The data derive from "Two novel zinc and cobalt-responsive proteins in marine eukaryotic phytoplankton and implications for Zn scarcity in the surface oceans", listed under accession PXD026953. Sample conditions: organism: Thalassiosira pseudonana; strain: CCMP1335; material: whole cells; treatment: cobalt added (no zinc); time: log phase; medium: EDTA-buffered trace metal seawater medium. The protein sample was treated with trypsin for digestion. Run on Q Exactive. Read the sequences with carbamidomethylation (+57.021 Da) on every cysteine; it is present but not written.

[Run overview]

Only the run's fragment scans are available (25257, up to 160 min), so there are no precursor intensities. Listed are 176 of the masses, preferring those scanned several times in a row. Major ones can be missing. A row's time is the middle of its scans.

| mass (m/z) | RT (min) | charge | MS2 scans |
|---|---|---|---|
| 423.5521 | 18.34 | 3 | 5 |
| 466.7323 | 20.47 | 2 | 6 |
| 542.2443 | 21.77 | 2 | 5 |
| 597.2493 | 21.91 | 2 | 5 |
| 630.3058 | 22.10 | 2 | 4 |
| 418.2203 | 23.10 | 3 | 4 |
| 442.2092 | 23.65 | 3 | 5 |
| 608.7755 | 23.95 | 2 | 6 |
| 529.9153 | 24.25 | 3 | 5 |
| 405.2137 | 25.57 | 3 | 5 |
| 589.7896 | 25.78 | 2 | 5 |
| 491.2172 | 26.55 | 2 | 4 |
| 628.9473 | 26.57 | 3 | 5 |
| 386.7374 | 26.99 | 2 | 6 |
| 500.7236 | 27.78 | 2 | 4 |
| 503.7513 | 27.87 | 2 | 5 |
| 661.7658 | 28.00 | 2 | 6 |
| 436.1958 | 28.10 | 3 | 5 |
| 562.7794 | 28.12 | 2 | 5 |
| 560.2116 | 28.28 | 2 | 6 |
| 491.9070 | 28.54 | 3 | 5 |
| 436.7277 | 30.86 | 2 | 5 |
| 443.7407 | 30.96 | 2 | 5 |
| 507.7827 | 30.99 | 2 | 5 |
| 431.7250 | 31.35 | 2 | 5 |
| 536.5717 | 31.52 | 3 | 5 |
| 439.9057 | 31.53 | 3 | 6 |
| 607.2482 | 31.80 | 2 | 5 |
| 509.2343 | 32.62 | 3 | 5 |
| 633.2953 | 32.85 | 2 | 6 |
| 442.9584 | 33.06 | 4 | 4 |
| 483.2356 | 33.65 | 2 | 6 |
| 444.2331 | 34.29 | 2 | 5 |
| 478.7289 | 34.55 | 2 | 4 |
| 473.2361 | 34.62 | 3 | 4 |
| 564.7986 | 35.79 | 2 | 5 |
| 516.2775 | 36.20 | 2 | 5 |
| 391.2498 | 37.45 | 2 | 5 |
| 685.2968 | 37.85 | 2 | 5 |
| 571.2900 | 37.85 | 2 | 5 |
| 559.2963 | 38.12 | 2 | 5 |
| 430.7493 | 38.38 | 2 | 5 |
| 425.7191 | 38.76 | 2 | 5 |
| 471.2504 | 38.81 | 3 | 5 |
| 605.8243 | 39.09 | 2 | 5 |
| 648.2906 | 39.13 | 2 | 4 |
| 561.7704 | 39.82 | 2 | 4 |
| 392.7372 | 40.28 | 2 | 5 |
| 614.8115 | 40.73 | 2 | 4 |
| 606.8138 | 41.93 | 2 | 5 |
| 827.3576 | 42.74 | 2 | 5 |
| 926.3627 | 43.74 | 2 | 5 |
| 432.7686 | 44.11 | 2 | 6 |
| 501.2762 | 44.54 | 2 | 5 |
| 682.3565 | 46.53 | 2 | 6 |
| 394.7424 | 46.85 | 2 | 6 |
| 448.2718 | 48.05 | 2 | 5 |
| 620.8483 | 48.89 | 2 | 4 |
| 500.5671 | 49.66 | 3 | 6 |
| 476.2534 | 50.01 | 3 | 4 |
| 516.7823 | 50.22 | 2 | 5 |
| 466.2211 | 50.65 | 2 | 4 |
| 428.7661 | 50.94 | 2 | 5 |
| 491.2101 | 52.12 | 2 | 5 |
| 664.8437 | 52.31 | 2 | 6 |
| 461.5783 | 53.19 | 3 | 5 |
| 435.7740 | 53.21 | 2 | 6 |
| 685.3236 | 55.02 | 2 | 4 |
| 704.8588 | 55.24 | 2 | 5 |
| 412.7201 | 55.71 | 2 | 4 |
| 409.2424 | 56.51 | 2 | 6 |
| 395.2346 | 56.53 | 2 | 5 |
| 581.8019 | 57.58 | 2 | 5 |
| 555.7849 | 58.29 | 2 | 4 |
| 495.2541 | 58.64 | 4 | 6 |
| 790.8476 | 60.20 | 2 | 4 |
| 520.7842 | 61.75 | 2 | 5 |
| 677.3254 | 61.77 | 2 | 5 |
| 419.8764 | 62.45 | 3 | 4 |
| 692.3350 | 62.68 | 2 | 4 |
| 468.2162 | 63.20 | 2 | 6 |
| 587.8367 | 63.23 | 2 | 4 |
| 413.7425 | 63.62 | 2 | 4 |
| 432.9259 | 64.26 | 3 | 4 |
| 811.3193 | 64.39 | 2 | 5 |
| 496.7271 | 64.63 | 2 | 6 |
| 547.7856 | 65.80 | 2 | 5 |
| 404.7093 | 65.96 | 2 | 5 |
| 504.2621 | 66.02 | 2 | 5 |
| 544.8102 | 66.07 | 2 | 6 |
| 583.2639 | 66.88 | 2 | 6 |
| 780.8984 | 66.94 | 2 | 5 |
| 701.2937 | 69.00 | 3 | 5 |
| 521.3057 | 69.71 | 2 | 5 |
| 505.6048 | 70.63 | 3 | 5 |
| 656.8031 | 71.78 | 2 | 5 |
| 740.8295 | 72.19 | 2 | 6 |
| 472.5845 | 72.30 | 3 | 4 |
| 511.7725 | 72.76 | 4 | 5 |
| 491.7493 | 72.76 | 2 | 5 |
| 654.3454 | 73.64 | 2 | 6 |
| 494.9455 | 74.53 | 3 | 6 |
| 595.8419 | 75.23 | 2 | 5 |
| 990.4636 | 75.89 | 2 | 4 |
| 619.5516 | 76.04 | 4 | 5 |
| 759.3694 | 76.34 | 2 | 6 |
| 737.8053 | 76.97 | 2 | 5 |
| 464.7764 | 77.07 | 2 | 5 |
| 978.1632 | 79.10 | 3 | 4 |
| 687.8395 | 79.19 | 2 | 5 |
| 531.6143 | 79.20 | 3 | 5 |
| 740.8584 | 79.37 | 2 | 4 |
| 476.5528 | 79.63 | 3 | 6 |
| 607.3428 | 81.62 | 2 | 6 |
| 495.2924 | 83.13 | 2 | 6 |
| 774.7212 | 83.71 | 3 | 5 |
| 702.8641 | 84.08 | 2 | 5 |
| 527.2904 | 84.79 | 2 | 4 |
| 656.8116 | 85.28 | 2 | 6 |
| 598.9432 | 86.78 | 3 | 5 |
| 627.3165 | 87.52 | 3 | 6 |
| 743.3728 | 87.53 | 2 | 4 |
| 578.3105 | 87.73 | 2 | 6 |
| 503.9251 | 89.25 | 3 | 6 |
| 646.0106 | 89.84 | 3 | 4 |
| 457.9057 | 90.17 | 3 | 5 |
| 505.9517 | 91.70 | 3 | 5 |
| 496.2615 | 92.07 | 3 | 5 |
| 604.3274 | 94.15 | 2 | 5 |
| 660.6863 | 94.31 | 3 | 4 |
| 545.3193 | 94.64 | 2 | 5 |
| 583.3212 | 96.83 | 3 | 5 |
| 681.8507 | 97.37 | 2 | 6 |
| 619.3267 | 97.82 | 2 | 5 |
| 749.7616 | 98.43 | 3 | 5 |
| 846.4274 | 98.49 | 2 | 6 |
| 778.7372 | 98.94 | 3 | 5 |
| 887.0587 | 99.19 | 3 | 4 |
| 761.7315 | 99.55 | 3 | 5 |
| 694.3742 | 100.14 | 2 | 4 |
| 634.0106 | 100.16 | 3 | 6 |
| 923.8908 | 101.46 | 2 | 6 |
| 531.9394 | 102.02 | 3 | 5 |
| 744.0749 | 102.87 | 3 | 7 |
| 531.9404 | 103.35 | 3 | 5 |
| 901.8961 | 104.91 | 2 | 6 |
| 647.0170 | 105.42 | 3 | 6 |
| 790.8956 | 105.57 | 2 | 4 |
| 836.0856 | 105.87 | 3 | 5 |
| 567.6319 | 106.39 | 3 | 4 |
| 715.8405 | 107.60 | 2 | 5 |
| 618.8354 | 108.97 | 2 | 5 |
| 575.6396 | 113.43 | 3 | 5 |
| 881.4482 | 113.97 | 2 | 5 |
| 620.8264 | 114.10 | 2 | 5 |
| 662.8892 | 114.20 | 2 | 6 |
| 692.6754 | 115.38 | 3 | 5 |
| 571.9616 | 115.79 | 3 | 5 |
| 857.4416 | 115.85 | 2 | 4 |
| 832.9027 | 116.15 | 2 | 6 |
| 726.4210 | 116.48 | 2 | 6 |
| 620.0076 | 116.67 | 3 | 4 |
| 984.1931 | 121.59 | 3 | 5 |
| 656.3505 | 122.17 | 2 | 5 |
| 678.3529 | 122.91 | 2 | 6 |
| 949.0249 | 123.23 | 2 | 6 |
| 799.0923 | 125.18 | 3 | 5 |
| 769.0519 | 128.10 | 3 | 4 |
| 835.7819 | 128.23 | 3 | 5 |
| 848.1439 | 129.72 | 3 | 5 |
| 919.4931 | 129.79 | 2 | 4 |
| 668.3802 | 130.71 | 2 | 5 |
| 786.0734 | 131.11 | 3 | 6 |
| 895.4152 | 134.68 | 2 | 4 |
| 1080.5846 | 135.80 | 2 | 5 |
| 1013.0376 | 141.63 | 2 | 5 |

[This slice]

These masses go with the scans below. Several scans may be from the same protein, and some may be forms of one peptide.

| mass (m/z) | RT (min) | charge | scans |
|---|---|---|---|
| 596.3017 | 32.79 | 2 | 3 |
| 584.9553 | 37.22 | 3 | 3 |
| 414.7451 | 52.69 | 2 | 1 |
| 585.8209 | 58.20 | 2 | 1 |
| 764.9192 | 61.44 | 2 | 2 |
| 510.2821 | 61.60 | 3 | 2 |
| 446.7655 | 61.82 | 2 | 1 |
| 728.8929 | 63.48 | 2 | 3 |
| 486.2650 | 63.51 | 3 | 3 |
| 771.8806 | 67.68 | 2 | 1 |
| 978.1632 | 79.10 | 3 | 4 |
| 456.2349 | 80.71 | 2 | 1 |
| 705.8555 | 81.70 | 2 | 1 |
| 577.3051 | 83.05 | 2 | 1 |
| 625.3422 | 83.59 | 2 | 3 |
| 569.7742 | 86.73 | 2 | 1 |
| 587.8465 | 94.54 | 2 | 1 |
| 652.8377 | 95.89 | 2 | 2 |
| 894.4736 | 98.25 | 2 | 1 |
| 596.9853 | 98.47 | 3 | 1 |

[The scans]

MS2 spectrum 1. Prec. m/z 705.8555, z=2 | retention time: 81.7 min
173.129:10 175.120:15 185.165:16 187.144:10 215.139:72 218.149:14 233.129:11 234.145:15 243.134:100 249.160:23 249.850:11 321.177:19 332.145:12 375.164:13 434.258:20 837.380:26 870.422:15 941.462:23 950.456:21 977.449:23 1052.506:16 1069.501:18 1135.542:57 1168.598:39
Match: LEVQAIADDISSK with a sodium ion in place of a proton (+21.982 Da) (unlocalised)
Match probability: 90%
Source protein: Cytochrome b6 (petB, A0T0T6, Thalassiosira pseudonana)
Ions assigned:
173.129 10 unassigned
175.120 15 unassigned
185.165 16 unassigned
187.144 10 unassigned
215.139 72 a2
218.149 14 unassigned
233.129 11 unassigned
234.145 15 y2
243.134 100 b2
249.160 23 unassigned
249.850 11 unassigned
321.177 19 y3
332.145 12 unassigned
375.164 13 unassigned
434.258 20 y4
837.380 26 unassigned
870.422 15 y8
941.462 23 y9
950.456 21 unassigned
977.449 23 b9
1052.506 16 y10-NH3
1069.501 18 y10
1135.542 57 unassigned
1168.598 39 y11

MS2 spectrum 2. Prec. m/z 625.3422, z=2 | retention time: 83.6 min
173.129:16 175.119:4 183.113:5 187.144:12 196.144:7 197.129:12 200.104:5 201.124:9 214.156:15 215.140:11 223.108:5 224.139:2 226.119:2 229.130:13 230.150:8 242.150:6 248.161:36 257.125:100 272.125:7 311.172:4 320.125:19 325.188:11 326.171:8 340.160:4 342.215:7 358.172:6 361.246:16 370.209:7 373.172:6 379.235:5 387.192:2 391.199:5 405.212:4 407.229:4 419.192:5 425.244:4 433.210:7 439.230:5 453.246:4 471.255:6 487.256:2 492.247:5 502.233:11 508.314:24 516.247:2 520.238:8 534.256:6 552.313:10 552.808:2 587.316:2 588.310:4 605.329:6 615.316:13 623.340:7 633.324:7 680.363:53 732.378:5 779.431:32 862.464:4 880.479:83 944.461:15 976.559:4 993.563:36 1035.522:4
Match: GAQITVGDFITK
Match probability: 99%
Source protein: Formate/nitrite transporter family member (THAPSDRAFT_3393, B8BXN4, Thalassiosira pseudonana)
Ions assigned:
173.129 16 int. TV-CO
175.119 4 unassigned
183.113 5 int. TV-H2O
187.144 12 int. IT-CO
196.144 7 unassigned
197.129 12 int. IT-H2O
200.104 5 int. AQ
201.124 9 int. TV
214.156 15 int. QI-CO
215.140 11 int. IT
223.108 5 unassigned
224.139 2 unassigned
226.119 2 unassigned
229.130 13 a3
230.150 8 y2-H2O
242.150 6 int. QI
248.161 36 y2
257.125 100 b3
272.125 7 int. VGD
311.172 4 unassigned
320.125 19 int. GDF
325.188 11 unassigned
326.171 8 unassigned
340.160 4 unassigned
342.215 7 a4
358.172 6 unassigned
361.246 16 y3
370.209 7 b4
373.172 6 int. TVGD
379.235 5 unassigned
387.192 2 unassigned
391.199 5 unassigned
405.212 4 unassigned
407.229 4 unassigned
419.192 5 int. VGDF
425.244 4 unassigned
433.210 7 int. GDFI
439.230 5 unassigned
453.246 4 b5-H2O
471.255 6 b5
487.256 2 unassigned
492.247 5 unassigned
502.233 11 unassigned
508.314 24 y4
516.247 2 unassigned
520.238 8 unassigned
534.256 6 unassigned
552.313 10 b6-H2O
552.808 2 unassigned
587.316 2 unassigned
588.310 4 unassigned
605.329 6 y5-H2O
615.316 13 unassigned
623.340 7 y5
633.324 7 unassigned
680.363 53 y6
732.378 5 unassigned
779.431 32 y7
862.464 4 y8-H2O
880.479 83 y8
944.461 15 unassigned
976.559 4 unassigned
993.563 36 y9
1035.522 4 unassigned

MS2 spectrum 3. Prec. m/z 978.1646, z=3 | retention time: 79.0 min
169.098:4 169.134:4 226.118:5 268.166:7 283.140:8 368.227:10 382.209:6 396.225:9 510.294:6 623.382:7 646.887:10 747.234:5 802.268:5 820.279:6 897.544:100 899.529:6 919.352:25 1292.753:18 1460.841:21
Match: EGTDCDAAVPVANATPAPQGIPPTTIIQK
Match probability: 60%
Source protein: ATPase dynein-related AAA domain-containing protein (THAPSDRAFT_3078, B8BWR3, Thalassiosira pseudonana), if the peptide is right
Ions assigned:
169.098 4 int. PA
169.134 4 unassigned
226.118 5 int. PQ
268.166 7 int. AVP
283.140 8 int. PQG
368.227 10 unassigned
382.209 6 int. PVAN
396.225 9 int. PQGI
510.294 6 int. PPTTI
623.382 7 int. PPTTII
646.887 10 y12^2
747.234 5 unassigned
802.268 5 b8-H2O
820.279 6 b8
897.544 100 y8
899.529 6 unassigned
919.352 25 b9
1292.753 18 y12
1460.841 21 y14

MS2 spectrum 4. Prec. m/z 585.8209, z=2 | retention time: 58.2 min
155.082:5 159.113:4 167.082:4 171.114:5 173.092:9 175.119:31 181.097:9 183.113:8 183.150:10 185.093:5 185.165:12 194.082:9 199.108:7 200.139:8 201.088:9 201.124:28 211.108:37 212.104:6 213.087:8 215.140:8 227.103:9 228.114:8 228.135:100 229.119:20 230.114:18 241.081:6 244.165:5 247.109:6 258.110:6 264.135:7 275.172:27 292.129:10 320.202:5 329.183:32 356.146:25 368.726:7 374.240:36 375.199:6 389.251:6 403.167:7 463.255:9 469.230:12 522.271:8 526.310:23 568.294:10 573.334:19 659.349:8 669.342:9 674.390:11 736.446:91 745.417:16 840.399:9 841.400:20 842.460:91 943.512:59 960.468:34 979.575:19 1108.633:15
Match: VQTPEELVGAK
Match probability: 90%
Source protein: Leucine-rich repeat-containing N-terminal plant-type domain-containing protein (THAPSDRAFT_9947, B8CCR0, Thalassiosira pseudonana)
Ions assigned:
155.082 5 unassigned
159.113 4 unassigned
167.082 4 unassigned
171.114 5 int. TP-CO
173.092 9 unassigned
175.119 31 unassigned
181.097 9 int. TP-H2O
183.113 8 unassigned
183.150 10 unassigned
185.093 5 unassigned
185.165 12 unassigned
194.082 9 unassigned
199.108 7 int. TP
200.139 8 a2
201.088 9 unassigned
201.124 28 y2-NH3
211.108 37 b2-NH3
212.104 6 int. QT-H2O
213.087 8 unassigned
215.140 8 unassigned
227.103 9 int. PE
228.114 8 unassigned
228.135 100 b2
229.119 20 unassigned
230.114 18 int. QT
241.081 6 unassigned
244.165 5 y5^2
247.109 6 unassigned
258.110 6 unassigned
264.135 7 unassigned
275.172 27 y3
292.129 10 unassigned
320.202 5 unassigned
329.183 32 b3
356.146 25 int. PEE
368.726 7 unassigned
374.240 36 y4
375.199 6 unassigned
389.251 6 unassigned
403.167 7 unassigned
463.255 9 y9-H2O^2
469.230 12 int. PEEL
522.271 8 unassigned
526.310 23 unassigned
568.294 10 unassigned
573.334 19 unassigned
659.349 8 unassigned
669.342 9 unassigned
674.390 11 unassigned
736.446 91 unassigned
745.417 16 y7
840.399 9 unassigned
841.400 20 unassigned
842.460 91 y8
943.512 59 y9
960.468 34 unassigned
979.575 19 unassigned
1108.633 15 unassigned
Looks chimeric with: AEQGNFFAER [z=2] - 175.119 [y1], 201.088 [b2], 375.199 [y3], 522.271 [y4], 669.342 [y5], 840.399 [y7]

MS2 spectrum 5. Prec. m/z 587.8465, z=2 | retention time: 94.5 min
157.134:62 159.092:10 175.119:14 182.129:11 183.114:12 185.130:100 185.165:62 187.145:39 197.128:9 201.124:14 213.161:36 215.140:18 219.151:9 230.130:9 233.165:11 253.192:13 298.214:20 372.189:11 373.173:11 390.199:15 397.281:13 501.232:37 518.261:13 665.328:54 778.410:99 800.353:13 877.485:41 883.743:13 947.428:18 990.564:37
Match: LALVLFQQDK
Match probability: 99%
Source protein: PCI domain-containing protein (THAPSDRAFT_28028, B8C085, Thalassiosira pseudonana)
Ions assigned:
157.134 62 a2
159.092 10 unassigned
175.119 14 unassigned
182.129 11 unassigned
183.114 12 unassigned
185.130 100 b2
185.165 62 int. LV-CO
187.145 39 unassigned
197.128 9 unassigned
201.124 14 unassigned
213.161 36 int. LV
215.140 18 unassigned
219.151 9 unassigned
230.130 9 unassigned
233.165 11 unassigned
253.192 13 unassigned
298.214 20 b3
372.189 11 y3-H2O
373.173 11 y3-NH3
390.199 15 y3
397.281 13 b4
501.232 37 y4-NH3
518.261 13 y4
665.328 54 y5
778.410 99 y6
800.353 13 unassigned
877.485 41 y7
883.743 13 unassigned
947.428 18 unassigned
990.564 37 y8

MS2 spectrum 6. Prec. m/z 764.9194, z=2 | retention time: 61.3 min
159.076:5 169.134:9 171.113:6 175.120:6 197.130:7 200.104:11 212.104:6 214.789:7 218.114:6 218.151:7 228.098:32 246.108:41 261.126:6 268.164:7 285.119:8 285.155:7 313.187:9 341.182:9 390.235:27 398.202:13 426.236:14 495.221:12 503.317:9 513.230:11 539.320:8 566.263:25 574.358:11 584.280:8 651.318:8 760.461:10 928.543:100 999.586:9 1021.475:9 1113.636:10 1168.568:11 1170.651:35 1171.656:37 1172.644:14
Match: SGTLGNAPASVAIATAK
Match probability: 99%
Source protein: Formate/nitrite transporter family member (THAPSDRAFT_3393, B8BXN4, Thalassiosira pseudonana)
Ions assigned:
159.076 5 int. GT
169.134 9 unassigned
171.113 6 int. LG
175.120 6 unassigned
197.130 7 unassigned
200.104 11 unassigned
212.104 6 unassigned
214.789 7 unassigned
218.114 6 a3
218.151 7 y2
228.098 32 b3-H2O
246.108 41 b3
261.126 6 unassigned
268.164 7 unassigned
285.119 8 unassigned
285.155 7 int. LGN
313.187 9 unassigned
341.182 9 b4-H2O
390.235 27 y4
398.202 13 b5-H2O
426.236 14 int. PASVA
495.221 12 unassigned
503.317 9 y5
513.230 11 b6-NH3
539.320 8 int. PASVAI
566.263 25 unassigned
574.358 11 y6
584.280 8 unassigned
651.318 8 unassigned
760.461 10 y8
928.543 100 y10
999.586 9 y11
1021.475 9 unassigned
1113.636 10 y12
1168.568 11 unassigned
1170.651 35 y13
1171.656 37 y13 13C
1172.644 14 unassigned

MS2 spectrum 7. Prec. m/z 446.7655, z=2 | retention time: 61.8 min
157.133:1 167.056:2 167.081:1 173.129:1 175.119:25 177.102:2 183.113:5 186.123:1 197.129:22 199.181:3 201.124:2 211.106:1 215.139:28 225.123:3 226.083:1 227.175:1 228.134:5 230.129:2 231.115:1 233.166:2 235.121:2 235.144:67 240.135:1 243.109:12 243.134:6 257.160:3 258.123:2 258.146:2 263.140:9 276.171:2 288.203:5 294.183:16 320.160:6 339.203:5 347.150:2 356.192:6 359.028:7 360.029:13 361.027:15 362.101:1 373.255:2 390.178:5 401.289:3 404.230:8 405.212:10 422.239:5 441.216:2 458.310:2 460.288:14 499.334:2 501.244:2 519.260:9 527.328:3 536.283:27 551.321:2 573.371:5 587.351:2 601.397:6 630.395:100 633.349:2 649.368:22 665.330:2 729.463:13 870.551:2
Match: YVGLSVVR
Match probability: 99%
Source protein: ATPase dynein-related AAA domain-containing protein (THAPSDRAFT_3078, B8BWR3, Thalassiosira pseudonana)
Ions assigned:
157.133 1 unassigned
167.056 2 unassigned
167.081 1 unassigned
173.129 1 int. LS-CO
175.119 25 y1
177.102 2 unassigned
183.113 5 int. LS-H2O
186.123 1 unassigned
197.129 22 unassigned
199.181 3 unassigned
201.124 2 int. LS
211.106 1 unassigned
215.139 28 unassigned
225.123 3 unassigned
226.083 1 unassigned
227.175 1 unassigned
228.134 5 unassigned
230.129 2 unassigned
231.115 1 unassigned
233.166 2 unassigned
235.121 2 unassigned
235.144 67 a2
240.135 1 int. GLS-H2O
243.109 12 unassigned
243.134 6 unassigned
257.160 3 y2-NH3
258.123 2 unassigned
258.146 2 int. GLS
263.140 9 b2
276.171 2 unassigned
288.203 5 unassigned
294.183 16 unassigned
320.160 6 b3
339.203 5 unassigned
347.150 2 unassigned
356.192 6 unassigned
359.028 7 unassigned
360.029 13 unassigned
361.027 15 unassigned
362.101 1 unassigned
373.255 2 y3
390.178 5 unassigned
401.289 3 unassigned
404.230 8 unassigned
405.212 10 unassigned
422.239 5 unassigned
441.216 2 unassigned
458.310 2 unassigned
460.288 14 y4
499.334 2 unassigned
501.244 2 unassigned
519.260 9 unassigned
527.328 3 unassigned
536.283 27 unassigned
551.321 2 unassigned
573.371 5 y5
587.351 2 unassigned
601.397 6 unassigned
630.395 100 y6
633.349 2 unassigned
649.368 22 unassigned
665.330 2 unassigned
729.463 13 y7
870.551 2 unassigned

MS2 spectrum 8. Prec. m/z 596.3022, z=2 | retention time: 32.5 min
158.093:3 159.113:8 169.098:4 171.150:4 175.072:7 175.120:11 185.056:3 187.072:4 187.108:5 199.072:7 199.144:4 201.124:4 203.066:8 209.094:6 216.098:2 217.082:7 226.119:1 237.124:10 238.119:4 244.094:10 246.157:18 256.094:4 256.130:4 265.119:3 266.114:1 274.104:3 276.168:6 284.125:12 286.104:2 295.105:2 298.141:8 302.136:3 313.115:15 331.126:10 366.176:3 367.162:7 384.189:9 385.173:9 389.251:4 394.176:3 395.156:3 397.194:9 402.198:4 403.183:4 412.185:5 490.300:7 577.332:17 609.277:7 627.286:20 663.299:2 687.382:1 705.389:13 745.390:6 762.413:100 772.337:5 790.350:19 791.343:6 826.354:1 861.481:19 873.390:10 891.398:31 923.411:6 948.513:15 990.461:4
Match: GGESVGQSTLTR
Match probability: 99%
Source protein: Cytochrome b6 (petB, A0T0T6, Thalassiosira pseudonana)
Ions assigned:
158.093 3 y1-NH3
159.113 8 int. SV-CO
169.098 4 int. SV-H2O
171.150 4 unassigned
175.072 7 unassigned
175.120 11 y1
185.056 3 unassigned
187.072 4 int. GE
187.108 5 int. SV
199.072 7 int. ES-H2O
199.144 4 unassigned
201.124 4 unassigned
203.066 8 unassigned
209.094 6 unassigned
216.098 2 a3
217.082 7 int. ES
226.119 1 unassigned
237.124 10 unassigned
238.119 4 unassigned
244.094 10 b3
246.157 18 unassigned
256.094 4 int. GES-H2O
256.130 4 unassigned
265.119 3 unassigned
266.114 1 unassigned
274.104 3 int. GES
276.168 6 y2
284.125 12 unassigned
286.104 2 unassigned
295.105 2 unassigned
298.141 8 unassigned
302.136 3 unassigned
313.115 15 b4-H2O
331.126 10 b4
366.176 3 unassigned
367.162 7 unassigned
384.189 9 unassigned
385.173 9 unassigned
389.251 4 y3
394.176 3 unassigned
395.156 3 unassigned
397.194 9 unassigned
402.198 4 unassigned
403.183 4 unassigned
412.185 5 b5-H2O
490.300 7 y4
577.332 17 y5
609.277 7 unassigned
627.286 20 unassigned
663.299 2 unassigned
687.382 1 y6-H2O
705.389 13 y6
745.390 6 y7-NH3
762.413 100 y7
772.337 5 unassigned
790.350 19 unassigned
791.343 6 unassigned
826.354 1 unassigned
861.481 19 y8
873.390 10 unassigned
891.398 31 unassigned
923.411 6 unassigned
948.513 15 y9
990.461 4 unassigned

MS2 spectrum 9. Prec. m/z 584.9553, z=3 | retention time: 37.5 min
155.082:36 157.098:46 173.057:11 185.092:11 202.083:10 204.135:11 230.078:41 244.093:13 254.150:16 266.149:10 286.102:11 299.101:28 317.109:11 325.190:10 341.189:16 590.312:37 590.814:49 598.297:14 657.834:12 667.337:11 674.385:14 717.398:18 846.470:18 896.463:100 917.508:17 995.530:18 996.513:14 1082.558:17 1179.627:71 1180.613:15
Match: GVNDSTPSVGIQEQHGK
Match probability: 99%
Source protein: ATPase dynein-related AAA domain-containing protein (THAPSDRAFT_3078, B8BWR3, Thalassiosira pseudonana)
Ions assigned:
155.082 36 unassigned
157.098 46 b2
173.057 11 unassigned
185.092 11 int. PS
202.083 10 int. ND-CO
204.135 11 y2
230.078 41 int. ND
244.093 13 unassigned
254.150 16 unassigned
266.149 10 unassigned
286.102 11 unassigned
299.101 28 int. NDS-H2O
317.109 11 int. NDS
325.190 10 unassigned
341.189 16 unassigned
590.312 37 y11^2
590.814 49 y11^2 13C
598.297 14 y5
657.834 12 unassigned
667.337 11 unassigned
674.385 14 unassigned
717.398 18 unassigned
846.470 18 unassigned
896.463 100 y8
917.508 17 unassigned
995.530 18 y9
996.513 14 unassigned
1082.558 17 y10
1179.627 71 y11
1180.613 15 unassigned

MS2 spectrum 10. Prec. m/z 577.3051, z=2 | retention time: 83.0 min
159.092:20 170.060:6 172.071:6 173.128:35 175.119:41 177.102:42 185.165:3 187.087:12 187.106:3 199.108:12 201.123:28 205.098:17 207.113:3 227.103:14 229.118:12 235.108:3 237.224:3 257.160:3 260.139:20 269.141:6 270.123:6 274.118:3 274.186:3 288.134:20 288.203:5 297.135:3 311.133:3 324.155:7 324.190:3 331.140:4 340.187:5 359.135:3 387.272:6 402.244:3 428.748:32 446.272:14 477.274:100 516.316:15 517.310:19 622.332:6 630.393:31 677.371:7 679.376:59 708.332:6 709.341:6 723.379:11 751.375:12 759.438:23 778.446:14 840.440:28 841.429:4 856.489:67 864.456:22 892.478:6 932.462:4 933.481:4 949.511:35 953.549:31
Match: GFGNVYEIVR
Match probability: 99%
Source protein: Uncharacterized protein (THAPSDRAFT_5045, B8C1T7, Thalassiosira pseudonana)
Ions assigned:
159.092 20 unassigned
170.060 6 unassigned
172.071 6 unassigned
173.128 35 unassigned
175.119 41 y1
177.102 42 a2
185.165 3 unassigned
187.087 12 b2-H2O
187.106 3 unassigned
199.108 12 unassigned
201.123 28 unassigned
205.098 17 b2
207.113 3 unassigned
227.103 14 unassigned
229.118 12 unassigned
235.108 3 unassigned
237.224 3 unassigned
257.160 3 y2-NH3
260.139 20 unassigned
269.141 6 unassigned
270.123 6 unassigned
274.118 3 unassigned
274.186 3 y2
288.134 20 unassigned
288.203 5 unassigned
297.135 3 unassigned
311.133 3 unassigned
324.155 7 unassigned
324.190 3 unassigned
331.140 4 unassigned
340.187 5 unassigned
359.135 3 b4-NH3
387.272 6 y3
402.244 3 unassigned
428.748 32 unassigned
446.272 14 unassigned
477.274 100 unassigned
516.316 15 y4
517.310 19 unassigned
622.332 6 unassigned
630.393 31 unassigned
677.371 7 unassigned
679.376 59 y5
708.332 6 unassigned
709.341 6 unassigned
723.379 11 unassigned
751.375 12 unassigned
759.438 23 unassigned
778.446 14 y6
840.440 28 unassigned
841.429 4 unassigned
856.489 67 unassigned
864.456 22 unassigned
892.478 6 unassigned
932.462 4 unassigned
933.481 4 unassigned
949.511 35 y8
953.549 31 unassigned

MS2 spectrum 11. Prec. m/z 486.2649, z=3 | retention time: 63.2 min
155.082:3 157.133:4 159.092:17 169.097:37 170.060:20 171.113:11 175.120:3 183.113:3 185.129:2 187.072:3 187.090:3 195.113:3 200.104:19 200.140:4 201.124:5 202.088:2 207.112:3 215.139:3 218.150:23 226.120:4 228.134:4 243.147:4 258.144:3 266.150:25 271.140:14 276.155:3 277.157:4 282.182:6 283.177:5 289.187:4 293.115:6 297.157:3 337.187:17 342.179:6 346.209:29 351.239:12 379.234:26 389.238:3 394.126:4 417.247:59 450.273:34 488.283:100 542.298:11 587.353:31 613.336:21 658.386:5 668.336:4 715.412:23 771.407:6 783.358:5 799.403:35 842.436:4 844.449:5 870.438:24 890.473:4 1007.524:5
Match: APPAIYEGAVAAGAAK
Match probability: 98%
Source protein: Formate/nitrite transporter family member (THAPSDRAFT_3393, B8BXN4, Thalassiosira pseudonana)
Ions assigned:
155.082 3 unassigned
157.133 4 int. AI-CO
159.092 17 unassigned
169.097 37 b2
170.060 20 unassigned
171.113 11 int. AV
175.120 3 unassigned
183.113 3 unassigned
185.129 2 int. AI
187.072 3 int. EG
187.090 3 unassigned
195.113 3 int. PP
200.104 19 int. AAG
200.140 4 y2-H2O
201.124 5 y2-NH3
202.088 2 unassigned
207.112 3 unassigned
215.139 3 unassigned
218.150 23 y2
226.120 4 unassigned
228.134 4 int. GAV
243.147 4 unassigned
258.144 3 unassigned
266.150 25 b3
271.140 14 int. AAGA
276.155 3 unassigned
277.157 4 int. IY
282.182 6 int. PAI
283.177 5 unassigned
289.187 4 y3
293.115 6 int. YE
297.157 3 unassigned
337.187 17 b4
342.179 6 unassigned
346.209 29 y4
351.239 12 unassigned
379.234 26 int. PPAI
389.238 3 unassigned
394.126 4 unassigned
417.247 59 y5
450.273 34 b5
488.283 100 y6
542.298 11 int. PPAIY
587.353 31 y7
613.336 21 b6
658.386 5 y8
668.336 4 unassigned
715.412 23 y9
771.407 6 a8
783.358 5 unassigned
799.403 35 b8
842.436 4 unassigned
844.449 5 y10
870.438 24 b9
890.473 4 unassigned
1007.524 5 y11

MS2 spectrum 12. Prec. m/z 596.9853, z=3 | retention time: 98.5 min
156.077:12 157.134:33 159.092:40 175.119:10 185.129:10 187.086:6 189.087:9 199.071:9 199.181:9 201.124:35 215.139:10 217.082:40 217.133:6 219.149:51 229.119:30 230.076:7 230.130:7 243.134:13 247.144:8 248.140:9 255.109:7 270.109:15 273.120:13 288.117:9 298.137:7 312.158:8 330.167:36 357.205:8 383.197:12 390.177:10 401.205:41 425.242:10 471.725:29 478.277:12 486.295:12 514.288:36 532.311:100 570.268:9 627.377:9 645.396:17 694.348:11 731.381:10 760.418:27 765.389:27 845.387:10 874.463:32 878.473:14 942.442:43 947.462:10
Match: LASEIIDTANDIGNTIK picked at isotope +1
Match probability: 99%
Source protein: Small ribosomal subunit protein uS7c (rps7, A0T0Z9, Thalassiosira pseudonana)
Ions assigned:
156.077 12 unassigned
157.134 33 a2
159.092 40 unassigned
175.119 10 unassigned
185.129 10 b2
187.086 6 unassigned
189.087 9 unassigned
199.071 9 unassigned
199.181 9 unassigned
201.124 35 unassigned
215.139 10 unassigned
217.082 40 unassigned
217.133 6 unassigned
219.149 51 unassigned
229.119 30 unassigned
230.076 7 unassigned
230.130 7 unassigned
243.134 13 unassigned
247.144 8 unassigned
248.140 9 unassigned
255.109 7 int. GNT-H2O
270.109 15 unassigned
273.120 13 int. GNT
288.117 9 unassigned
298.137 7 unassigned
312.158 8 int. SEI-H2O
330.167 36 int. SEI
357.205 8 unassigned
383.197 12 b4-H2O
390.177 10 unassigned
401.205 41 b4
425.242 10 unassigned
471.725 29 unassigned
478.277 12 unassigned
486.295 12 a5
514.288 36 b5
532.311 100 y5
570.268 9 unassigned
627.377 9 b6
645.396 17 y6
694.348 11 unassigned
731.381 10 unassigned
760.418 27 y7
765.389 27 unassigned
845.387 10 unassigned
874.463 32 y8
878.473 14 unassigned
942.442 43 unassigned
947.462 10 unassigned

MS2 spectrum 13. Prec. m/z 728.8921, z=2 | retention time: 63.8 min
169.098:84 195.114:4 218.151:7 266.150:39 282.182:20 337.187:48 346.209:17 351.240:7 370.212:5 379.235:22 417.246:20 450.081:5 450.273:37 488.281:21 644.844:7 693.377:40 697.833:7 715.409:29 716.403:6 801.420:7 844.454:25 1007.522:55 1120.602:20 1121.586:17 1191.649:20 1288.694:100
Same neutral mass as scan 11, in a different charge state. The peaks in common include scan 11's b5, y2, y4, y5, y6, y9, y10 and y11.
Match: APPAIYEGAVAAGAAK
Match probability: 98%
Source protein: Formate/nitrite transporter family member (THAPSDRAFT_3393, B8BXN4, Thalassiosira pseudonana)
Ions assigned:
169.098 84 b2
195.114 4 int. PP
218.151 7 y2
266.150 39 b3
282.182 20 int. PAI
337.187 48 b4
346.209 17 y4
351.240 7 unassigned
370.212 5 unassigned
379.235 22 int. PPAI
417.246 20 y5
450.081 5 unassigned
450.273 37 b5
488.281 21 y6
644.844 7 y14^2
693.377 40 y15^2
697.833 7 unassigned
715.409 29 y9
716.403 6 unassigned
801.420 7 unassigned
844.454 25 y10
1007.522 55 y11
1120.602 20 y12
1121.586 17 unassigned
1191.649 20 y13
1288.694 100 y14

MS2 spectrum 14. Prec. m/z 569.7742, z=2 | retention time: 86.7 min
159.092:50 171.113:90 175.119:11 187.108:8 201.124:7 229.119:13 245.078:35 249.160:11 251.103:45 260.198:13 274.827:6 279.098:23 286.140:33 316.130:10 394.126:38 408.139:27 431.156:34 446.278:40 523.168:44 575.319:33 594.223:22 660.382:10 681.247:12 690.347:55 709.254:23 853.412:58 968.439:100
Match: GLDYDEWIK
Match probability: 40%
Close rivals: GIDYDEWLK, 40%; GLDYDEWLK, 15%
Source protein: a variant or close relative of ferredoxin--NADP(+) reductase (THAPSDRAFT_25892, B8CGL9, Thalassiosira pseudonana)
Ions assigned (top candidate):
159.092 50 Imm-W
171.113 90 b2
175.119 11 unassigned
187.108 8 unassigned
201.124 7 int. LD-CO
229.119 13 int. LD
245.078 35 int. DE
249.160 11 unassigned
251.103 45 int. DY-CO
260.198 13 y2
274.827 6 unassigned
279.098 23 int. DY
286.140 33 b3
316.130 10 int. EW
394.126 38 int. DYD
408.139 27 int. YDE
431.156 34 int. DEW
446.278 40 y3
523.168 44 int. DYDE
575.319 33 y4
594.223 22 int. YDEW
660.382 10 unassigned
681.247 12 unassigned
690.347 55 y5
709.254 23 unassigned
853.412 58 y6
968.439 100 y7

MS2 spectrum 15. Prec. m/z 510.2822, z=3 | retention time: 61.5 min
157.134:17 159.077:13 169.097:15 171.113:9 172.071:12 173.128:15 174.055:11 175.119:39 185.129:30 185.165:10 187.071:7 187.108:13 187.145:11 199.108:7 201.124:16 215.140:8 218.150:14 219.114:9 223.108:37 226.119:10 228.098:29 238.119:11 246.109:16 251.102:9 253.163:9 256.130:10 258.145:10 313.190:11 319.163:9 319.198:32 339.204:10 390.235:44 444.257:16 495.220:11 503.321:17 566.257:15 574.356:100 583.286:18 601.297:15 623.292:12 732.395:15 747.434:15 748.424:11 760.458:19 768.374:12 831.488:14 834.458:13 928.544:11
Same neutral mass as scan 6, at another charge and at about the same time. Shared peaks include scan 6's b3, y2, y4, y5, y6, y8 and y10.
Match: SGTLGNAPASVAIATAK
Match probability: 99%
Source protein: Formate/nitrite transporter family member (THAPSDRAFT_3393, B8BXN4, Thalassiosira pseudonana)
Ions assigned:
157.134 17 int. AI-CO
159.077 13 int. GT
169.097 15 int. AP
171.113 9 int. LG
172.071 12 int. GN
173.128 15 unassigned
174.055 11 unassigned
175.119 39 unassigned
185.129 30 int. AI
185.165 10 unassigned
187.071 7 unassigned
187.108 13 y4-NH3^2
187.145 11 int. TL-CO
199.108 7 unassigned
201.124 16 y2-NH3
215.140 8 int. TL
218.150 14 y2
219.114 9 unassigned
223.108 37 unassigned
226.119 10 unassigned
228.098 29 b3-H2O
238.119 11 int. PAS-H2O
246.109 16 b3
251.102 9 unassigned
253.163 9 unassigned
256.130 10 int. PAS
258.145 10 int. ASV
313.190 11 unassigned
319.163 9 unassigned
319.198 32 y3
339.204 10 unassigned
390.235 44 y4
444.257 16 unassigned
495.220 11 unassigned
503.321 17 y5
566.257 15 unassigned
574.356 100 y6
583.286 18 b7-H2O
601.297 15 b7
623.292 12 unassigned
732.395 15 unassigned
747.434 15 unassigned
748.424 11 unassigned
760.458 19 y8
768.374 12 unassigned
831.488 14 y9
834.458 13 unassigned
928.544 11 y10

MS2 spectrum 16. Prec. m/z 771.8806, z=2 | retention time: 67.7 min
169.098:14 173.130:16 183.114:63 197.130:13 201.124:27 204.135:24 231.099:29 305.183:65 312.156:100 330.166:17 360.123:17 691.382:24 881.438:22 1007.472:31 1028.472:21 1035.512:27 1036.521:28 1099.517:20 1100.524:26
Match: VTELAM[Oxidation]GENYITGK picked at isotope +1
Match probability: 99%
Source protein: Leucine-rich repeat-containing N-terminal plant-type domain-containing protein (THAPSDRAFT_9947, B8CCR0, Thalassiosira pseudonana)
Ions assigned:
169.098 14 unassigned
173.130 16 a2
183.114 63 b2-H2O
197.130 13 unassigned
201.124 27 b2
204.135 24 y2
231.099 29 int. TE
305.183 65 y3
312.156 100 b3-H2O
330.166 17 b3
360.123 17 unassigned
691.382 24 unassigned
881.438 22 y8
1007.472 31 unassigned
1028.472 21 y9
1035.512 27 y10-CH4SO
1036.521 28 y10-CH4SO 13C
1099.517 20 y10
1100.524 26 y10 13C

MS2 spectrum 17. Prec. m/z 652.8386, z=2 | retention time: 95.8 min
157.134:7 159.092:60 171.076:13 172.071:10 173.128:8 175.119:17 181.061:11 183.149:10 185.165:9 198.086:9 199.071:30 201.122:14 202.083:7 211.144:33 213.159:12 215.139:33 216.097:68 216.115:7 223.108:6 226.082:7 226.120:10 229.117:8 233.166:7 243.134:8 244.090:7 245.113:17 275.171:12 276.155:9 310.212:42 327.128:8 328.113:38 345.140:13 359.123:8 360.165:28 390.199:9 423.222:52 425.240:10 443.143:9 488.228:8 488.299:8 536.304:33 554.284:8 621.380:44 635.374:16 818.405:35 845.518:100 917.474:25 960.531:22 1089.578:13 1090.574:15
Match: TNEDPLVIFEK
Match probability: 99%
Source protein: Small ribosomal subunit protein uS7c (rps7, A0T0Z9, Thalassiosira pseudonana)
Ions assigned:
157.134 7 unassigned
159.092 60 unassigned
171.076 13 unassigned
172.071 10 unassigned
173.128 8 unassigned
175.119 17 unassigned
181.061 11 unassigned
183.149 10 int. PL-CO
185.165 9 int. LV-CO
198.086 9 b2-H2O
199.071 30 b2-NH3
201.122 14 unassigned
202.083 7 unassigned
211.144 33 int. PL
213.159 12 int. LV
215.139 33 unassigned
216.097 68 b2
216.115 7 unassigned
223.108 6 unassigned
226.082 7 int. NE-H2O
226.120 10 unassigned
229.117 8 unassigned
233.166 7 unassigned
243.134 8 unassigned
244.090 7 int. NE
245.113 17 unassigned
275.171 12 unassigned
276.155 9 y2
310.212 42 int. PLV
327.128 8 b3-H2O
328.113 38 b3-NH3
345.140 13 b3
359.123 8 unassigned
360.165 28 unassigned
390.199 9 int. IFE
423.222 52 y3
425.240 10 int. DPLV
443.143 9 b4-NH3
488.228 8 unassigned
488.299 8 unassigned
536.304 33 y4
554.284 8 unassigned
621.380 44 unassigned
635.374 16 y5
818.405 35 unassigned
845.518 100 y7
917.474 25 unassigned
960.531 22 y8
1089.578 13 y9
1090.574 15 y9 13C

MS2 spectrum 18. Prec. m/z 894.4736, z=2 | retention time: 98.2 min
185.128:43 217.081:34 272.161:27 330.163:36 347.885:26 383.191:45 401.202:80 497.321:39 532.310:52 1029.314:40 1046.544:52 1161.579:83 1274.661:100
Match: LASEIIDTANDIGNTIK
Match probability: 90%
Source protein: Small ribosomal subunit protein uS7c (rps7, A0T0Z9, Thalassiosira pseudonana)
Ions assigned:
185.128 43 b2
217.081 34 int. SE
272.161 27 b3
330.163 36 unassigned
347.885 26 unassigned
383.191 45 b4-H2O
401.202 80 b4
497.321 39 unassigned
532.310 52 y5
1029.314 40 unassigned
1046.544 52 y10
1161.579 83 y11
1274.661 100 y12

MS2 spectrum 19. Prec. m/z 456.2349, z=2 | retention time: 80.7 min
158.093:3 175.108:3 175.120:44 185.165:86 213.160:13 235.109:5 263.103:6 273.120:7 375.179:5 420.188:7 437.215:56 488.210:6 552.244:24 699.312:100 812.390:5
Match: VIFDFDR
Match probability: 99%
Source protein: Uncharacterized protein (THAPSDRAFT_25708, B8CFG3, Thalassiosira pseudonana)
Ions assigned:
158.093 3 y1-NH3
175.108 3 unassigned
175.120 44 y1
185.165 86 a2
213.160 13 b2
235.109 5 int. FD-CO
263.103 6 int. FD
273.120 7 y2-NH3
375.179 5 unassigned
420.188 7 y3-NH3
437.215 56 y3
488.210 6 unassigned
552.244 24 y4
699.312 100 y5
812.390 5 y6

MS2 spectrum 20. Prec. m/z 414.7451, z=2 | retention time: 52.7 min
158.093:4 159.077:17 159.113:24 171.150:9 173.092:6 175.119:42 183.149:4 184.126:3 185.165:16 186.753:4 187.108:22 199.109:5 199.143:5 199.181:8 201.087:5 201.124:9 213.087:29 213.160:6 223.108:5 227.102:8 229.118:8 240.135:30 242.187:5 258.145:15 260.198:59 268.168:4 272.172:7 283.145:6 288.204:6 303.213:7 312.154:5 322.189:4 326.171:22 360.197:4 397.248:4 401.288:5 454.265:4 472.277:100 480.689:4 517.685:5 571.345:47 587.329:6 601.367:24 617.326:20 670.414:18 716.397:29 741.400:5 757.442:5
Match: ASVVPDLK
Match probability: 99%
Source protein: Formate/nitrite transporter family member (THAPSDRAFT_3393, B8BXN4, Thalassiosira pseudonana)
Ions assigned:
158.093 4 unassigned
159.077 17 b2
159.113 24 int. SV-CO
171.150 9 int. VV-CO
173.092 6 unassigned
175.119 42 unassigned
183.149 4 unassigned
184.126 3 unassigned
185.165 16 unassigned
186.753 4 unassigned
187.108 22 int. SV
199.109 5 unassigned
199.143 5 int. VV
199.181 8 unassigned
201.087 5 unassigned
201.124 9 int. DL-CO
213.087 29 int. PD
213.160 6 unassigned
223.108 5 unassigned
227.102 8 unassigned
229.118 8 int. DL
240.135 30 b3-H2O
242.187 5 y2-H2O
258.145 15 b3
260.198 59 y2
268.168 4 unassigned
272.172 7 unassigned
283.145 6 unassigned
288.204 6 unassigned
303.213 7 unassigned
312.154 5 int. VPD
322.189 4 unassigned
326.171 22 int. PDL
360.197 4 unassigned
397.248 4 unassigned
401.288 5 unassigned
454.265 4 b5
472.277 100 y4
480.689 4 unassigned
517.685 5 unassigned
571.345 47 y5
587.329 6 unassigned
601.367 24 unassigned
617.326 20 unassigned
670.414 18 y6
716.397 29 unassigned
741.400 5 unassigned
757.442 5 y7

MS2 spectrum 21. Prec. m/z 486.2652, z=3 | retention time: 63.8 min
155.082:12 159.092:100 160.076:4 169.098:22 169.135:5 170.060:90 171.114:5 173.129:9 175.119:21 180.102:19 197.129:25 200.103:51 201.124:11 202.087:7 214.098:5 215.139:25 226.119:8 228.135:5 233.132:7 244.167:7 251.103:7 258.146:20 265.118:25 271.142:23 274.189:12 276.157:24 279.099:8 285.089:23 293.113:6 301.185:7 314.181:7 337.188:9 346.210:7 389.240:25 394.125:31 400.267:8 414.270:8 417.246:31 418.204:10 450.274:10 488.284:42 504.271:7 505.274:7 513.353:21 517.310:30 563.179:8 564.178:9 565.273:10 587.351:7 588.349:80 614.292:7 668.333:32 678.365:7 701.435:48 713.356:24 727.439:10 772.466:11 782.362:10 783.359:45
Same precursor as scan 11. Shared peaks include that scan's b2, b4, b5, y4, y5, y6 and y7.
Match: APPAIYEGAVAAGAAK
Match probability: 90%
Source protein: Formate/nitrite transporter family member (THAPSDRAFT_3393, B8BXN4, Thalassiosira pseudonana)
Ions assigned:
155.082 12 unassigned
159.092 100 unassigned
160.076 4 unassigned
169.098 22 b2
169.135 5 unassigned
170.060 90 unassigned
171.114 5 unassigned
173.129 9 unassigned
175.119 21 unassigned
180.102 19 unassigned
197.129 25 unassigned
200.103 51 unassigned
201.124 11 y2-NH3
202.087 7 unassigned
214.098 5 unassigned
215.139 25 unassigned
226.119 8 unassigned
228.135 5 unassigned
233.132 7 unassigned
244.167 7 unassigned
251.103 7 unassigned
258.146 20 unassigned
265.118 25 unassigned
271.142 23 unassigned
274.189 12 unassigned
276.157 24 unassigned
279.099 8 unassigned
285.089 23 unassigned
293.113 6 unassigned
301.185 7 unassigned
314.181 7 unassigned
337.188 9 b4
346.210 7 y4
389.240 25 unassigned
394.125 31 unassigned
400.267 8 unassigned
414.270 8 unassigned
417.246 31 y5
418.204 10 unassigned
450.274 10 b5
488.284 42 y6
504.271 7 y11^2
505.274 7 unassigned
513.353 21 unassigned
517.310 30 unassigned
563.179 8 unassigned
564.178 9 unassigned
565.273 10 unassigned
587.351 7 y7
588.349 80 unassigned
614.292 7 unassigned
668.333 32 unassigned
678.365 7 unassigned
701.435 48 unassigned
713.356 24 unassigned
727.439 10 unassigned
772.466 11 unassigned
782.362 10 unassigned
783.359 45 unassigned

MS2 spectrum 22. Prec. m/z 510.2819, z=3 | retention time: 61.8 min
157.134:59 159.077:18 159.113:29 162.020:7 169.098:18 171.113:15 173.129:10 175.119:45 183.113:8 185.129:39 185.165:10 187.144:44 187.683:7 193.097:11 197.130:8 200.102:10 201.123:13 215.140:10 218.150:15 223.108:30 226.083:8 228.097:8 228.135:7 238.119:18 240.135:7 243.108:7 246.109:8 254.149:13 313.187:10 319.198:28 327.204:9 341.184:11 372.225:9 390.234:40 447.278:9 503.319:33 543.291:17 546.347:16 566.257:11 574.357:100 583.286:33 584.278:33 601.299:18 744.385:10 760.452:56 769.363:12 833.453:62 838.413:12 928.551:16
The same neutral mass as scan 6, at another charge and at about the same time. Recurring here: that scan's b3, y2, y4, y5, y6, y8 and y10.
Match: SGTLGNAPASVAIATAK
Match probability: 99%
Source protein: Formate/nitrite transporter family member (THAPSDRAFT_3393, B8BXN4, Thalassiosira pseudonana)
Ions assigned:
157.134 59 int. AI-CO
159.077 18 int. GT
159.113 29 unassigned
162.020 7 unassigned
169.098 18 int. AP
171.113 15 int. LG
173.129 10 unassigned
175.119 45 unassigned
183.113 8 unassigned
185.129 39 int. AI
185.165 10 unassigned
187.144 44 int. TL-CO
187.683 7 unassigned
193.097 11 unassigned
197.130 8 int. TL-H2O
200.102 10 unassigned
201.123 13 y2-NH3
215.140 10 int. TL
218.150 15 y2
223.108 30 unassigned
226.083 8 unassigned
228.097 8 b3-H2O
228.135 7 unassigned
238.119 18 unassigned
240.135 7 int. APA
243.108 7 int. GNA
246.109 8 b3
254.149 13 unassigned
313.187 10 unassigned
319.198 28 y3
327.204 9 unassigned
341.184 11 b4-H2O
372.225 9 y4-H2O
390.234 40 y4
447.278 9 unassigned
503.319 33 y5
543.291 17 unassigned
546.347 16 unassigned
566.257 11 unassigned
574.357 100 y6
583.286 33 b7-H2O
584.278 33 unassigned
601.299 18 b7
744.385 10 unassigned
760.452 56 y8
769.363 12 unassigned
833.453 62 unassigned
838.413 12 b10-H2O
928.551 16 y10

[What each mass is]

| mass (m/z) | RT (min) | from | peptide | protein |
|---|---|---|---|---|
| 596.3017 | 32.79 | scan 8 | GGESVGQSTLTR | petB |
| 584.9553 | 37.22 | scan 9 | GVNDSTPSVGIQEQHGK | ATPase dynein-related AAA domain-containing protein (B8BWR3) |
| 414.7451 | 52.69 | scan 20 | ASVVPDLK | Formate/nitrite transporter family member (B8BXN4) |
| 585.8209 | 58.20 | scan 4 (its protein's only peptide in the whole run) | VQTPEELVGAK | Leucine-rich repeat-containing N-terminal plant-type domain-containing protein (B8CCR0) (rests on one peptide) |
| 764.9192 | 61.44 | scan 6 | SGTLGNAPASVAIATAK | Formate/nitrite transporter family member (B8BXN4) |
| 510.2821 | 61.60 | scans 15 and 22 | SGTLGNAPASVAIATAK | Formate/nitrite transporter family member (B8BXN4) |
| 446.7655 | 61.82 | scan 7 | YVGLSVVR | ATPase dynein-related AAA domain-containing protein (B8BWR3) |
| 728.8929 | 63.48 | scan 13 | APPAIYEGAVAAGAAK | Formate/nitrite transporter family member (B8BXN4) |
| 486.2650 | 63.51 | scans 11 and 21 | APPAIYEGAVAAGAAK | Formate/nitrite transporter family member (B8BXN4) |
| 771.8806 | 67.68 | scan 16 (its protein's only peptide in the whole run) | VTELAM[Oxidation]GENYITGK picked at isotope +1 | Leucine-rich repeat-containing N-terminal plant-type domain-containing protein (B8CCR0) (rests on one peptide) |
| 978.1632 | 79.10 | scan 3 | EGTDCDAAVPVANATPAPQGIPPTTIIQK (uncertain) | ATPase dynein-related AAA domain-containing protein (B8BWR3), if the peptide is right |
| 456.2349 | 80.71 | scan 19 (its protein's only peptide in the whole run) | VIFDFDR | Uncharacterized protein (B8CFG3) (rests on one peptide) |
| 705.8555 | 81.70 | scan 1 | LEVQAIADDISSK + a sodium ion in place of a proton (+21.982 Da) (site open) | petB |
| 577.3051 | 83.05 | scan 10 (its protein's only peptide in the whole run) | GFGNVYEIVR | Uncharacterized protein (B8C1T7) (rests on one peptide) |
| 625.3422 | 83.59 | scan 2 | GAQITVGDFITK | Formate/nitrite transporter family member (B8BXN4) |
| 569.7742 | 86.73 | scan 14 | GLDYDEWIK (I or L uncertain) | a variant or close relative of ferredoxin--NADP(+) reductase (B8CGL9) |
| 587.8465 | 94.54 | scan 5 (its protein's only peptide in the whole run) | LALVLFQQDK | PCI domain-containing protein (B8C085) (rests on one peptide) |
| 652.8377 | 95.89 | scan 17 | TNEDPLVIFEK | rps7 |
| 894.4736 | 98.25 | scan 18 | LASEIIDTANDIGNTIK | rps7 |
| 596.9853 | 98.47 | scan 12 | LASEIIDTANDIGNTIK picked at isotope +1 | rps7 |

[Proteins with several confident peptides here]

- Scans 1 and 8: 2 peptides of Cytochrome b6 (petB, A0T0T6, Thalassiosira pseudonana). These scans cover residues 12-24 and 171-182 of its 215 residues.
- Scans 2, 6, 11, 13, 15, 20, 21 and 22: 4 peptides of Formate/nitrite transporter family member (THAPSDRAFT_3393, B8BXN4, Thalassiosira pseudonana). These scans cover residues 5-28, 142-158 and 226-237 of its 271 residues.
- Scans 4 and 16: 2 peptides of Leucine-rich repeat-containing N-terminal plant-type domain-containing protein (THAPSDRAFT_9947, B8CCR0, Thalassiosira pseudonana). These scans cover residues 257-267 and 345-358 of its 492 residues.
- Scans 7 and 9: 2 peptides of ATPase dynein-related AAA domain-containing protein (THAPSDRAFT_3078, B8BWR3, Thalassiosira pseudonana). These scans cover residues 170-186 and 464-471 of its 1763 residues. Scan 3 may belong here too.
- Scans 12, 17 and 18: 2 peptides of Small ribosomal subunit protein uS7c (rps7, A0T0Z9, Thalassiosira pseudonana). These scans cover residues 54-64 and 120-136 of its 156 residues.